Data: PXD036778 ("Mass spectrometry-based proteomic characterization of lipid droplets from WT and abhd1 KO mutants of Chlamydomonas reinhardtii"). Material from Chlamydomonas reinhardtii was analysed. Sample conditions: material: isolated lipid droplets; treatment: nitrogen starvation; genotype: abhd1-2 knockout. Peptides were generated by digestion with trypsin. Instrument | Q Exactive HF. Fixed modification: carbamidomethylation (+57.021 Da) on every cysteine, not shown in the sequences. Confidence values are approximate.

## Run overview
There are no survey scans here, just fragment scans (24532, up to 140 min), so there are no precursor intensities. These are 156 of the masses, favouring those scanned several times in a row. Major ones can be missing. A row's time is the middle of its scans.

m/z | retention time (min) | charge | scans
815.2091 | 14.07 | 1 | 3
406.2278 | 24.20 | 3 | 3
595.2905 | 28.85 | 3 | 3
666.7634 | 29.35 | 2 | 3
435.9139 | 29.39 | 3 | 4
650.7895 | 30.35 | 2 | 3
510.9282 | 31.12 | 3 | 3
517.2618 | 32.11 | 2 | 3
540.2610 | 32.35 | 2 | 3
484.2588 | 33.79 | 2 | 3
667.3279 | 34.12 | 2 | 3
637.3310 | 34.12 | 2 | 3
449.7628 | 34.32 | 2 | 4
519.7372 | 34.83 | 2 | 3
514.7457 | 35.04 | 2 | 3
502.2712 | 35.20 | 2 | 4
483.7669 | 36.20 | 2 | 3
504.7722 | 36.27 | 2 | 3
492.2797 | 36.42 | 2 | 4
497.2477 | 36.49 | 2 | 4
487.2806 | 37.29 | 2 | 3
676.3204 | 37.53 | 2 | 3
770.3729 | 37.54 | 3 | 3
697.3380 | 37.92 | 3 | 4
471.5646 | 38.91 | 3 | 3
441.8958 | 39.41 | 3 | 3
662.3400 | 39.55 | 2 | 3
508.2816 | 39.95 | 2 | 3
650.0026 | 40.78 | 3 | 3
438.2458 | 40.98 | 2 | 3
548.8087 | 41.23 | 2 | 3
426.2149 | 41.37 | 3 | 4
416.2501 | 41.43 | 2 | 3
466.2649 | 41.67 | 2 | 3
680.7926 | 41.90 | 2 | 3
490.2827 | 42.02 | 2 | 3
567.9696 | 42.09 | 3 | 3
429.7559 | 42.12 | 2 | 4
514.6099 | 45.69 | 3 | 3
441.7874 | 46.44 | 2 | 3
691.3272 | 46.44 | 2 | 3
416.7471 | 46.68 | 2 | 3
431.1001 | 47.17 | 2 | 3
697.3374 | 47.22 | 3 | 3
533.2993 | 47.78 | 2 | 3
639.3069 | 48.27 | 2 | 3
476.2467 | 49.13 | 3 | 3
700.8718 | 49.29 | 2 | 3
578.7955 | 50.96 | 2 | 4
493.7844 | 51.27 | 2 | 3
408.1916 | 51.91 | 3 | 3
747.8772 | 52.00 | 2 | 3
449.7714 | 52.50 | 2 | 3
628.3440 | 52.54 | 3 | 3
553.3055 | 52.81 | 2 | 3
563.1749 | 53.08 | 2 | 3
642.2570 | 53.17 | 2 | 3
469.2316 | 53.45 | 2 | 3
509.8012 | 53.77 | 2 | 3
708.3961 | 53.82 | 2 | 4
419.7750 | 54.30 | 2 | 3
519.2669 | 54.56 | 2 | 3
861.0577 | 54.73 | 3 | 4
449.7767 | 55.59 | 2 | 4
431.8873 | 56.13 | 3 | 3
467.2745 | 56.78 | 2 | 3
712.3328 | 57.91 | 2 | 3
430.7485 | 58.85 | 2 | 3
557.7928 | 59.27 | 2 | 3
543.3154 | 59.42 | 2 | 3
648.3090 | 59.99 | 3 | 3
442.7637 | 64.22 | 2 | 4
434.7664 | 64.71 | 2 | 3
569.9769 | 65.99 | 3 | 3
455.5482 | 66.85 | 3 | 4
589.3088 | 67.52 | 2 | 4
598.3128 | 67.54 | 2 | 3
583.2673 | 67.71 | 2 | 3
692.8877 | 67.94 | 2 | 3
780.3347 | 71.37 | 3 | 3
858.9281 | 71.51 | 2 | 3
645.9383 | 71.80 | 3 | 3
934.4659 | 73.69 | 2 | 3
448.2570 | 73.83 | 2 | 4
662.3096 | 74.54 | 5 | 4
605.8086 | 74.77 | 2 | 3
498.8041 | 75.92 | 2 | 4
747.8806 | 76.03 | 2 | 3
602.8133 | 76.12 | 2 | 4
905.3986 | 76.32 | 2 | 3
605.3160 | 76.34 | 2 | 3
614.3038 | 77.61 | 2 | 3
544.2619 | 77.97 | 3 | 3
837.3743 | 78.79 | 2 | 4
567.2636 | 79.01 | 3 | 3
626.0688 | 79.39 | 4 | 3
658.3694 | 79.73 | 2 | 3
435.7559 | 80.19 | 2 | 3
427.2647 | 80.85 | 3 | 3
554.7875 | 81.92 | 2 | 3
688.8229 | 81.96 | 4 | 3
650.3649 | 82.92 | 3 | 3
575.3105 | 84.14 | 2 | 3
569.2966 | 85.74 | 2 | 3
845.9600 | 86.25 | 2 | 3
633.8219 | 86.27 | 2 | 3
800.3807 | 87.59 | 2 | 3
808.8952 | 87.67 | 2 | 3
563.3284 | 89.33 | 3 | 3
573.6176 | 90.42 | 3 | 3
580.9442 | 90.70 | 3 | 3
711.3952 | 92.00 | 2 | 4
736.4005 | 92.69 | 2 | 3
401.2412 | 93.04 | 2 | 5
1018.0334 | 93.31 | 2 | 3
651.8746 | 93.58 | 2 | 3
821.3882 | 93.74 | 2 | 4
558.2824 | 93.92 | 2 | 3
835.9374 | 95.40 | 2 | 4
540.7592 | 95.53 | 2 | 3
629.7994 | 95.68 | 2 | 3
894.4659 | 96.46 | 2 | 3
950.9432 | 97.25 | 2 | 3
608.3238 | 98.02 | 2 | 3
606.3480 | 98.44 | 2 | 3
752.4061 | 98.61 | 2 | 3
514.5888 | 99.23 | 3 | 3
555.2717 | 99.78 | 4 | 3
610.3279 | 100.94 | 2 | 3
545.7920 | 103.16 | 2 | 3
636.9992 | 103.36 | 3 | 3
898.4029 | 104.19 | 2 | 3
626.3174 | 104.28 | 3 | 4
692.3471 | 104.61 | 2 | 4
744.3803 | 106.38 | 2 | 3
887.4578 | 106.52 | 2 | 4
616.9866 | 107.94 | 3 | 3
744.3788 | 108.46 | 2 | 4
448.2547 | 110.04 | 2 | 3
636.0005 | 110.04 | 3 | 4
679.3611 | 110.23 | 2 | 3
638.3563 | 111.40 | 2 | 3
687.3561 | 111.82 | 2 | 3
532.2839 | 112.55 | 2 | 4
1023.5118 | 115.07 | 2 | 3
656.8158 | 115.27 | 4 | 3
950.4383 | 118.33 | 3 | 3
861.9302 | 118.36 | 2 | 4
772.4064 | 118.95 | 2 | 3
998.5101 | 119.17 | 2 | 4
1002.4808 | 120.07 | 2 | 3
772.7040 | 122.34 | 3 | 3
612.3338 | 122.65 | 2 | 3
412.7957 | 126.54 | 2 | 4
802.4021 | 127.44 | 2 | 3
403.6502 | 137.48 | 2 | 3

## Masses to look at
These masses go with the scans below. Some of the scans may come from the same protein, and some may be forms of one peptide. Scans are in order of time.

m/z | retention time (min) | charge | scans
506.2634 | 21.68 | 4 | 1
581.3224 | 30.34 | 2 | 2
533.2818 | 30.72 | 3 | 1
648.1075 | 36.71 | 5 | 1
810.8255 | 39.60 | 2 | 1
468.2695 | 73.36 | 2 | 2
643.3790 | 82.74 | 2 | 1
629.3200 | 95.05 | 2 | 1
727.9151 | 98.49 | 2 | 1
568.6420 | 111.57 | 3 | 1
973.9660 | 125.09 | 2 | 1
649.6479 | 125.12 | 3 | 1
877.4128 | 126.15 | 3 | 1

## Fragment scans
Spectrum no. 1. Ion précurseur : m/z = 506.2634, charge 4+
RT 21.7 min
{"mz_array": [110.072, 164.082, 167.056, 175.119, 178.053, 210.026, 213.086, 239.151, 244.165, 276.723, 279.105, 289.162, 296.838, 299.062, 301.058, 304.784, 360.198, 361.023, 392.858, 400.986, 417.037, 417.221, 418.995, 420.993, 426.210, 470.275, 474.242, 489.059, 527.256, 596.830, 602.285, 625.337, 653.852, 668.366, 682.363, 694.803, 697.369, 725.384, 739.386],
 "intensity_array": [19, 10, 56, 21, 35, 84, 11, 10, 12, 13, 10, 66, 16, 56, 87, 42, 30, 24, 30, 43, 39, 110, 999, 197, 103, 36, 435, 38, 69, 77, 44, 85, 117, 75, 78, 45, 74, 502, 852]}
Putative peptide: VRLTPSRPGGGGGGGGGGAGGAGGR (highly likely, 90%)
Protein: PPM-type phosphatase domain-containing protein (CHLRE_04g212300v5, A0A2K3DTX8)
Assigned peaks: 175.119 [y1]; 239.151 [b2-NH3]; 289.162 [y3]; 360.198 [y4]; 417.221 [y5]; 474.242 [y6]; 596.830 [b13++]; 625.337 [b14++]; 653.852 [b15++]; 682.363 [b16++]; 739.386 [b18++]

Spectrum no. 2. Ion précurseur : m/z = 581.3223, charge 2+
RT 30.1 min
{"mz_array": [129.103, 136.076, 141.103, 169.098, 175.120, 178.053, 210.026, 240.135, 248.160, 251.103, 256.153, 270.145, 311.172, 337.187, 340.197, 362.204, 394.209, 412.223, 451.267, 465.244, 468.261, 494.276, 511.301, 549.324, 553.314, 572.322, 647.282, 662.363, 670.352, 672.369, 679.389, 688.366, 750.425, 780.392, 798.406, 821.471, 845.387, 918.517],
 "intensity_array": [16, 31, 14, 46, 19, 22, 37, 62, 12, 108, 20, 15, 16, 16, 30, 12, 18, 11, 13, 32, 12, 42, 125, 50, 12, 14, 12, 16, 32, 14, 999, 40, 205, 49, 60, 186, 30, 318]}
Putative peptide: AATPAAPAPPAAR (almost certain, 99%)
Protein: PPM-type phosphatase domain-containing protein (CHLRE_04g212300v5, A0A2K3DTX8)
Assigned peaks: 141.103 [internal PA-CO]; 169.098 [internal PA]; 175.120 [y1]; 240.135 [internal PAA]; 270.145 [internal ATP]; 311.172 [internal AAPA]; 337.187 [internal PAAP]; 340.197 [y7++]; 394.209 [b5-H2O]; 412.223 [b5]; 465.244 [b6-H2O]; 494.276 [y5-NH3]; 511.301 [y5]; 572.322 [p-H2O++]; 662.363 [y7-NH3]; 679.389 [y7]; 750.425 [y8]; 821.471 [y9]; 918.517 [y10]

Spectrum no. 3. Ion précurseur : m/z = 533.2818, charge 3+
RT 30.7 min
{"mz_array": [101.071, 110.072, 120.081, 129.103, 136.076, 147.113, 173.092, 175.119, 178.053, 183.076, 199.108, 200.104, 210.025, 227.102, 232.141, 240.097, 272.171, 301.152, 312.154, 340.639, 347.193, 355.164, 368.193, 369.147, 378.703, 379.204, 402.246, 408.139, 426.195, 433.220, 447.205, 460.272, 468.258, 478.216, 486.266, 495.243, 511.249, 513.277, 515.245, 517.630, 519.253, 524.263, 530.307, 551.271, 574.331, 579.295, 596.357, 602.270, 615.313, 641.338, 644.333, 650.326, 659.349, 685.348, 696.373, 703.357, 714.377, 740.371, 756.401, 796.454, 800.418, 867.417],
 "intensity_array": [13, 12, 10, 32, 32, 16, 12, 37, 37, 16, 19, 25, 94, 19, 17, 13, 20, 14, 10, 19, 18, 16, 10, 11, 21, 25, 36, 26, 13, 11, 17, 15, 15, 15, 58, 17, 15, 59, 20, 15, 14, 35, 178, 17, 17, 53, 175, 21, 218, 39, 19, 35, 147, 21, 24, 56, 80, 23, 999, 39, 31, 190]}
Putative peptide: GKGSGVEVQPEQAVGR (almost certain, 99%)
Protein: AB hydrolase-1 domain-containing protein (CHLRE_12g524600v5, A0A2K3D4B7)
Assigned peaks: 101.071 [imm. Q]; 175.119 [y1]; 199.108 [internal PE-CO]; 200.104 [internal QA]; 227.102 [internal PE]; 232.141 [y2]; 301.152 [internal GSGV]; 355.164 [internal QPE]; 378.703 [y7++]; 402.246 [y4]; 468.258 [b6-H2O]; 486.266 [b6]; 513.277 [y5-NH3]; 530.307 [y5]; 615.313 [b7]; 641.338 [y6-H2O]; 659.349 [y6]; 696.373 [b8-H2O]; 703.357 [b15-H2O++]; 714.377 [b8]; 756.401 [y7]

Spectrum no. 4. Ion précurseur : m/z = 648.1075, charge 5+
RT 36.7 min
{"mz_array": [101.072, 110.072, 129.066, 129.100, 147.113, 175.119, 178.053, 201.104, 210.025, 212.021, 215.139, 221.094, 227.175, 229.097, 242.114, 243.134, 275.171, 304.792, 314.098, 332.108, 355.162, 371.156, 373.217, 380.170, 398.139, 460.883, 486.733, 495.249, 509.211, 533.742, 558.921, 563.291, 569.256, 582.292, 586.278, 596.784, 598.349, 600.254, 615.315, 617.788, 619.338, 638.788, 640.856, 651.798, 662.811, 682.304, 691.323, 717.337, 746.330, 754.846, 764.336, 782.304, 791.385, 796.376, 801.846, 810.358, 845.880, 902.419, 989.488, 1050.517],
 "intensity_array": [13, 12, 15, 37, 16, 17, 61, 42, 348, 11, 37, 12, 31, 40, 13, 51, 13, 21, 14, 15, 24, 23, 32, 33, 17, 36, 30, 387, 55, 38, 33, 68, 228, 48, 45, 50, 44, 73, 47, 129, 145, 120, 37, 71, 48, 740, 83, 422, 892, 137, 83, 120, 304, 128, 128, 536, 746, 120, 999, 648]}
Putative peptide: GQGHETGDQRAPEQQALLESDPTGDSKEQK (almost certain, 99%)
Protein: PPM-type phosphatase domain-containing protein (CHLRE_04g212300v5, A0A2K3DTX8)
Assigned peaks: 101.072 [imm. Q]; 110.072 [imm. H]; 147.113 [y1]; 215.139 [internal LE-CO]; 227.175 [internal LL]; 243.134 [internal LE]; 275.171 [y2]; 314.098 [internal ESD-H2O]; 332.108 [internal ESD]; 355.162 [internal PEQ]; 371.156 [internal DPTG]; 380.170 [b4]; 486.733 [y9-NH3++]; 495.249 [y9++]; 509.211 [b5]; 533.742 [b10++]; 569.256 [b11++]; 617.788 [b12++]; 619.338 [y5]; 651.798 [y12-H2O++]; 682.304 [b13++]; 717.337 [y13++]; 746.330 [b14++]; 782.304 [b8]; 791.385 [y7]; 801.846 [b15-NH3++]; 810.358 [b15++]; 845.880 [b16++]; 902.419 [b17++]; 989.488 [y9]; 1050.517 [y19++]

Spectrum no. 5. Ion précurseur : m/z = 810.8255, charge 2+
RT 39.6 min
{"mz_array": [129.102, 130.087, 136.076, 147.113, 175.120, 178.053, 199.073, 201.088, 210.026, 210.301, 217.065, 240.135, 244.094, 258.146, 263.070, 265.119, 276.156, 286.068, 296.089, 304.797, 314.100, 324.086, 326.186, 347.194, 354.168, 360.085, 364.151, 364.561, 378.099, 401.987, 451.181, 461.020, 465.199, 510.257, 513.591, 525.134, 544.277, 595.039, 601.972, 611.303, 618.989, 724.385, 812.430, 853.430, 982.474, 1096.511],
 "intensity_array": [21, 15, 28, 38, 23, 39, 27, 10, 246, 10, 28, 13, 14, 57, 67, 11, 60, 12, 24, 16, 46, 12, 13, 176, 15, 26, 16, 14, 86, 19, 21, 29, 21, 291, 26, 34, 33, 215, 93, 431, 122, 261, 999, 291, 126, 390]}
Putative peptide: M[Oxidation]DDM[Oxidation]NEELTYAEK (almost certain, 99%)
Protein: t-SNARE coiled-coil homology domain-containing protein (CHLRE_02g100250v5, A8I4X5)
Assigned peaks: 129.102 [y1-H2O]; 130.087 [y1-NH3]; 136.076 [imm. Y]; 147.113 [y1]; 199.073 [b2-CH4SO]; 201.088 [internal AE]; 244.094 [internal NE]; 258.146 [y2-H2O]; 263.070 [b2]; 265.119 [internal TY]; 276.156 [y2]; 314.100 [b3-CH4SO]; 347.194 [y3]; 360.085 [b3-H2O]; 364.151 [internal YAE]; 378.099 [b3]; 465.199 [internal TYAE]; 510.257 [y4]; 525.134 [b4]; 611.303 [y5]; 724.385 [y6]; 853.430 [y7]; 982.474 [y8]; 1096.511 [y9]

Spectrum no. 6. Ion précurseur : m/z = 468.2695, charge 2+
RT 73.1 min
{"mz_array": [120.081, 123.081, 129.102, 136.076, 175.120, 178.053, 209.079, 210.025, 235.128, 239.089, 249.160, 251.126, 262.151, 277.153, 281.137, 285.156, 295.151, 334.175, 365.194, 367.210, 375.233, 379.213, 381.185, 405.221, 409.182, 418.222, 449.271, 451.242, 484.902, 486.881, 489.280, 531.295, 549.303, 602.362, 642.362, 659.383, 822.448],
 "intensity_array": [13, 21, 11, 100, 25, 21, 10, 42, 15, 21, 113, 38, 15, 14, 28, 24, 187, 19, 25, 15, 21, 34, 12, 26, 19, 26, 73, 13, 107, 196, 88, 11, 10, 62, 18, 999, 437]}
Putative peptide: LYGLNISR (almost certain, 99%)
Protein: PPM-type phosphatase domain-containing protein (CHLRE_04g212300v5, A0A2K3DTX8)
Assigned peaks: 136.076 [imm. Y]; 175.120 [y1]; 249.160 [a2]; 262.151 [y2]; 277.153 [b2]; 285.156 [internal GLN]; 334.175 [b3]; 375.233 [y3]; 489.280 [y4]; 602.362 [y5]; 642.362 [y6-NH3]; 659.383 [y6]; 822.448 [y7]

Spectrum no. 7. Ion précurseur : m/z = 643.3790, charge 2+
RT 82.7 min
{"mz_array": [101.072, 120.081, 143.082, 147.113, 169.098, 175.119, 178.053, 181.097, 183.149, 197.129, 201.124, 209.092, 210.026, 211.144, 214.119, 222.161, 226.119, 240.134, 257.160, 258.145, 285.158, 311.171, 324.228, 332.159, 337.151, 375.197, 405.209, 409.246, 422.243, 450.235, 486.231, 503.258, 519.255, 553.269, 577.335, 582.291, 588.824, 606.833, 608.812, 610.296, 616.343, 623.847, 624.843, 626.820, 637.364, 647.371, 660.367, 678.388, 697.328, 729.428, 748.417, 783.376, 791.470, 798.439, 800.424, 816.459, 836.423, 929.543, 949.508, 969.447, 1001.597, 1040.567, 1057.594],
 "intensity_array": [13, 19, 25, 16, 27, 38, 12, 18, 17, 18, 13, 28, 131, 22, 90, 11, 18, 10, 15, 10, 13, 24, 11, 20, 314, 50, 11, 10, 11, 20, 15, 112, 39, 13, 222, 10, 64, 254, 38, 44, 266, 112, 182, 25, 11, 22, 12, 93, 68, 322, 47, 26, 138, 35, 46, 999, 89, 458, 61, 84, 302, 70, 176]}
Putative peptide: AAAAPLLTPAYVK (almost certain, 99%)
Protein: AB hydrolase-1 domain-containing protein (CHLRE_12g524600v5, A0A2K3D4B7)
Assigned peaks: 143.082 [b2]; 147.113 [y1]; 214.119 [b3]; 257.160 [a4]; 285.158 [b4]; 409.246 [y3]; 577.335 [y5]; 660.367 [y6-H2O]; 678.388 [y6]; 791.470 [y7]; 1001.597 [y9]; 1040.567 [b11]
Probably co-isolated: EPQLSLLQAER (2+), giving 175.119 [y1]; 375.197 [y3]; 503.258 [y4]; 616.343 [y5]; 729.428 [y6]; 816.459 [y7]; 929.543 [y8]

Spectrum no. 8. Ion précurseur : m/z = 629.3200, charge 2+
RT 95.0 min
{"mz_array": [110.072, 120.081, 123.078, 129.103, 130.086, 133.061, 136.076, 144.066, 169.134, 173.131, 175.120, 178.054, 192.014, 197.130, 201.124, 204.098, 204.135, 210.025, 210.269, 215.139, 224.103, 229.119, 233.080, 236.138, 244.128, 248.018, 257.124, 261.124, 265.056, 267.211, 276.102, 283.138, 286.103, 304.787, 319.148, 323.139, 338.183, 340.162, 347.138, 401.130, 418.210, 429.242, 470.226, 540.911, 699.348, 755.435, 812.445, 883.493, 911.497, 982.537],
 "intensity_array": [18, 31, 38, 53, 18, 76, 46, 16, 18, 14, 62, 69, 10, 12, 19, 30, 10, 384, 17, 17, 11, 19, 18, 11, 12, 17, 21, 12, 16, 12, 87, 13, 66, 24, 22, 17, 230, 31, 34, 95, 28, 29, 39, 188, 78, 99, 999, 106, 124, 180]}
Putative peptide: AGM[Oxidation]AVLVFDYR (almost certain, 99%)
Protein: AB hydrolase-1 domain-containing protein (CHLRE_12g524600v5, A0A2K3D4B7)
Assigned peaks: 120.081 [imm. F]; 136.076 [imm. Y]; 175.120 [y1]; 276.102 [b3]; 283.138 [b4-CH4SO]; 338.183 [y2]; 347.138 [b4]; 699.348 [y5]; 911.497 [y7]; 982.537 [y8]

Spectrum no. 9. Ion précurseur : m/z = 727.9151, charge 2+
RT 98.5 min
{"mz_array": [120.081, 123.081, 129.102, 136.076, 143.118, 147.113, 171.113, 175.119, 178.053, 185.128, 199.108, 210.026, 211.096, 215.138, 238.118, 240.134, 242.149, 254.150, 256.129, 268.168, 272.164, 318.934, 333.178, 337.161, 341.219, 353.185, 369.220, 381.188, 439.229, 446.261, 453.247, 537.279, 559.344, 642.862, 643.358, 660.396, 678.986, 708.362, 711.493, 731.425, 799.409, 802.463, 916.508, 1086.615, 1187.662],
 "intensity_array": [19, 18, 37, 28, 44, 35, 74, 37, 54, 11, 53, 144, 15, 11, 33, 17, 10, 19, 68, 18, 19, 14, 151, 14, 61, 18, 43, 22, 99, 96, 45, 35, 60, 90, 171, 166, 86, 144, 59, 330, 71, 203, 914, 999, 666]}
Putative peptide: AVPTGLNAATLIGEK (almost certain, 99%)
Protein: Uncharacterized protein (CHLRE_06g293850v5, A8JFK6)
Assigned peaks: 129.102 [y1-H2O]; 143.118 [a2]; 147.113 [y1]; 171.113 [b2]; 199.108 [internal PT]; 215.138 [internal TL]; 238.118 [internal PTG-H2O]; 256.129 [internal PTG]; 268.168 [b3]; 333.178 [y3]; 446.261 [y4]; 559.344 [y5]; 642.862 [y13++]; 643.358 [y6-NH3]; 660.396 [y6]; 731.425 [y7]; 802.463 [y8]; 916.508 [y9]; 1086.615 [y11]; 1187.662 [y12]

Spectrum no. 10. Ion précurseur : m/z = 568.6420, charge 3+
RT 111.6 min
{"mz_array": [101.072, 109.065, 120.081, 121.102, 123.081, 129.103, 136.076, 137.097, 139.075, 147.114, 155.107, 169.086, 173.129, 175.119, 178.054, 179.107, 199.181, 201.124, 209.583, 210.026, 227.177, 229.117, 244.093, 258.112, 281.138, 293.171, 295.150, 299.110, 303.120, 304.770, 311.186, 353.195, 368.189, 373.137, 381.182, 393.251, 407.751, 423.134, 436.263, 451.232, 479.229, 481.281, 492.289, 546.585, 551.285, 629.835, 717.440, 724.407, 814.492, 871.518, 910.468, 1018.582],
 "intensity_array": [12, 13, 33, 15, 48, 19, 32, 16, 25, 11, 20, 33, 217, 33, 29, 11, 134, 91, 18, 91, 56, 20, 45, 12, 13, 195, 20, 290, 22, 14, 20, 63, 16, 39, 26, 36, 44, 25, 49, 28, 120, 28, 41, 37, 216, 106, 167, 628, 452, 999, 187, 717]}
Putative peptide: SLLDQEFGPPKFAVR (almost certain, 99%)
Protein: PPM-type phosphatase domain-containing protein (CHLRE_04g212300v5, A0A2K3DTX8)
Assigned peaks: 101.072 [imm. Q]; 120.081 [imm. F]; 173.129 [a2]; 175.119 [y1]; 199.181 [internal LL-CO]; 201.124 [b2]; 227.177 [internal LL]; 229.117 [internal LD]; 244.093 [internal DQ]; 373.137 [internal DQE]; 407.751 [y7++]; 436.263 [y8++]; 492.289 [y4]; 629.835 [y11-NH3++]; 717.440 [y6]; 814.492 [y7]; 871.518 [y8]; 1018.582 [y9]

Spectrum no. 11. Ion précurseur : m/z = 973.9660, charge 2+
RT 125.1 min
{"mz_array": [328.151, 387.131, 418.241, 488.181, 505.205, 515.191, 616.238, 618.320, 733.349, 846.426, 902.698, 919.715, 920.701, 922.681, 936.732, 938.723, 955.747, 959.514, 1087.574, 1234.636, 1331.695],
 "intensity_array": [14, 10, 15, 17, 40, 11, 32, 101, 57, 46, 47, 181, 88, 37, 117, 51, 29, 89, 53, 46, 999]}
Putative peptide: TPECQPFQLLDAEVSGR (almost certain, 99%)
Protein: PPM-type phosphatase domain-containing protein (CHLRE_04g212300v5, A0A2K3DTX8)
Assigned peaks: 328.151 [b3]; 387.131 [internal PEC]; 418.241 [y4]; 488.181 [b4]; 515.191 [internal PECQ]; 616.238 [b5]; 618.320 [y6]; 733.349 [y7]; 846.426 [y8]; 959.514 [y9]; 1087.574 [y10]; 1234.636 [y11]; 1331.695 [y12]

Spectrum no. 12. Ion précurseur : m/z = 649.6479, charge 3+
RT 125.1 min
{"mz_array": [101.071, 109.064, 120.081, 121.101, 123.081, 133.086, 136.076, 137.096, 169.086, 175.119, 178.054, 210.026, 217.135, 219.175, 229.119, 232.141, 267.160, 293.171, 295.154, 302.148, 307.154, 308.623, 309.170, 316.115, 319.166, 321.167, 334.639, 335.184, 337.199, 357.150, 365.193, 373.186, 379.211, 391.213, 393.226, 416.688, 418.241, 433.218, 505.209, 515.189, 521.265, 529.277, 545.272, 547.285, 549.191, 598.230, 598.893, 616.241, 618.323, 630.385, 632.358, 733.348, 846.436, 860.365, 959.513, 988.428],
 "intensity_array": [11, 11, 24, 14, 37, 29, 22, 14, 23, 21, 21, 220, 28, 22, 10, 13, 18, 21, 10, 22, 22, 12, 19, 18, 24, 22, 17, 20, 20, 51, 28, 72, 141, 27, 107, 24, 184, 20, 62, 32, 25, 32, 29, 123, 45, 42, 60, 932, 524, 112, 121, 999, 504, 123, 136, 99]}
Same neutral mass as scan 11, at another charge and at about the same time. Recurring here: that scan's b5, y4, y6, y7, y8 and y9.
Putative peptide: TPECQPFQLLDAEVSGR (almost certain, 99%)
Protein: PPM-type phosphatase domain-containing protein (CHLRE_04g212300v5, A0A2K3DTX8)
Assigned peaks: 101.071 [imm. Q]; 120.081 [imm. F]; 175.119 [y1]; 229.119 [internal LD]; 232.141 [y2]; 302.148 [y3-NH3]; 316.115 [internal DAE]; 373.186 [internal QPF]; 418.241 [y4]; 529.277 [y5-H2O]; 547.285 [y5]; 598.230 [b5-H2O]; 616.241 [b5]; 618.323 [y6]; 733.348 [y7]; 846.436 [y8]; 860.365 [b7]; 959.513 [y9]; 988.428 [b8]

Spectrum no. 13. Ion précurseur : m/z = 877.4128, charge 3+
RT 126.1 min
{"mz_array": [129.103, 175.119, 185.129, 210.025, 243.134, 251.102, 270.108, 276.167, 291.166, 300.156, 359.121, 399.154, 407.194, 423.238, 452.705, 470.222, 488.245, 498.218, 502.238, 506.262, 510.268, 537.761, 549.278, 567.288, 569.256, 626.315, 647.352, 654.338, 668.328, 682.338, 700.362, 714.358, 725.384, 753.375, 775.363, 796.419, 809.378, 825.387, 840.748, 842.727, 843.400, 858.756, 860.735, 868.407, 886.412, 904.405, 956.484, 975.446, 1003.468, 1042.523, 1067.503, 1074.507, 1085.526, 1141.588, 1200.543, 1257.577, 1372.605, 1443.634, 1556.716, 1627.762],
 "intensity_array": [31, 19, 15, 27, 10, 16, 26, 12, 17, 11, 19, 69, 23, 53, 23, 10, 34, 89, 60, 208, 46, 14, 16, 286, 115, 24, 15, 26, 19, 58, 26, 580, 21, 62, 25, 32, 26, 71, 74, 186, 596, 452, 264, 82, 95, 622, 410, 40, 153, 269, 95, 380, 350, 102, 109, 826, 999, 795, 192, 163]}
Putative peptide: DYKVPGDEVALADGDELEFGSFTR (almost certain, 99%)
Protein: PPM-type phosphatase domain-containing protein (CHLRE_04g212300v5, A0A2K3DTX8)
Assigned peaks: 175.119 [y1]; 185.129 [internal AL]; 243.134 [internal EL]; 251.102 [a2]; 270.108 [internal PGD]; 276.167 [y2]; 300.156 [internal EVA]; 359.121 [internal ADGD]; 399.154 [internal PGDE]; 407.194 [b3]; 423.238 [y3]; 452.705 [b8++]; 498.218 [internal PGDEV]; 502.238 [b9++]; 506.262 [b4]; 510.268 [y4]; 537.761 [b10++]; 549.278 [y5-H2O]; 567.288 [y5]; 569.256 [internal PGDEVA]; 714.358 [y6]; 775.363 [b7]; 825.387 [y7-H2O]; 843.400 [y7]; 904.405 [b8]; 956.484 [y8]; 1003.468 [b9]; 1074.507 [b10]; 1085.526 [y9]; 1200.543 [y10]; 1257.577 [y11]; 1372.605 [y12]; 1443.634 [y13]; 1556.716 [y14]; 1627.762 [y15]

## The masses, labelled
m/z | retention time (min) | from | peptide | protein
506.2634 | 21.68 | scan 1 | VRLTPSRPGGGGGGGGGGAGGAGGR | PPM-type phosphatase domain-containing protein (A0A2K3DTX8)
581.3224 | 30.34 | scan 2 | AATPAAPAPPAAR | PPM-type phosphatase domain-containing protein (A0A2K3DTX8)
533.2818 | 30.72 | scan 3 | GKGSGVEVQPEQAVGR | AB hydrolase-1 domain-containing protein (A0A2K3D4B7)
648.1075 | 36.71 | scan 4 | GQGHETGDQRAPEQQALLESDPTGDSKEQK | PPM-type phosphatase domain-containing protein (A0A2K3DTX8)
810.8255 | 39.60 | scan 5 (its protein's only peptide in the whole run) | M[Oxidation]DDM[Oxidation]NEELTYAEK | t-SNARE coiled-coil homology domain-containing protein (A8I4X5) (rests on one peptide)
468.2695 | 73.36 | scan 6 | LYGLNISR | PPM-type phosphatase domain-containing protein (A0A2K3DTX8)
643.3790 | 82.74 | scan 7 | AAAAPLLTPAYVK | AB hydrolase-1 domain-containing protein (A0A2K3D4B7)
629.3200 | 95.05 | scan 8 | AGM[Oxidation]AVLVFDYR | AB hydrolase-1 domain-containing protein (A0A2K3D4B7)
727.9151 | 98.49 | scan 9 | AVPTGLNAATLIGEK | Uncharacterized protein (A8JFK6)
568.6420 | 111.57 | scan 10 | SLLDQEFGPPKFAVR | PPM-type phosphatase domain-containing protein (A0A2K3DTX8)
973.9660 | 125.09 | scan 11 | TPECQPFQLLDAEVSGR | PPM-type phosphatase domain-containing protein (A0A2K3DTX8)
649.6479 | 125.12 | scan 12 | TPECQPFQLLDAEVSGR | PPM-type phosphatase domain-containing protein (A0A2K3DTX8)
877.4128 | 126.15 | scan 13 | DYKVPGDEVALADGDELEFGSFTR | PPM-type phosphatase domain-containing protein (A0A2K3DTX8)

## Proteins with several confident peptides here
- Scans 1, 2, 4, 6, 10, 11, 12 and 13: 7 peptides of PPM-type phosphatase domain-containing protein (CHLRE_04g212300v5, A0A2K3DTX8). These scans cover residues 31-60, 146-160, 202-214, 443-459, 493-516, 519-543 and 944-951 of its 1080 residues.
- Scans 3, 7 and 8: 3 peptides of AB hydrolase-1 domain-containing protein (CHLRE_12g524600v5, A0A2K3D4B7). These scans cover residues 109-119, 287-299 and 435-450 of its 485 residues.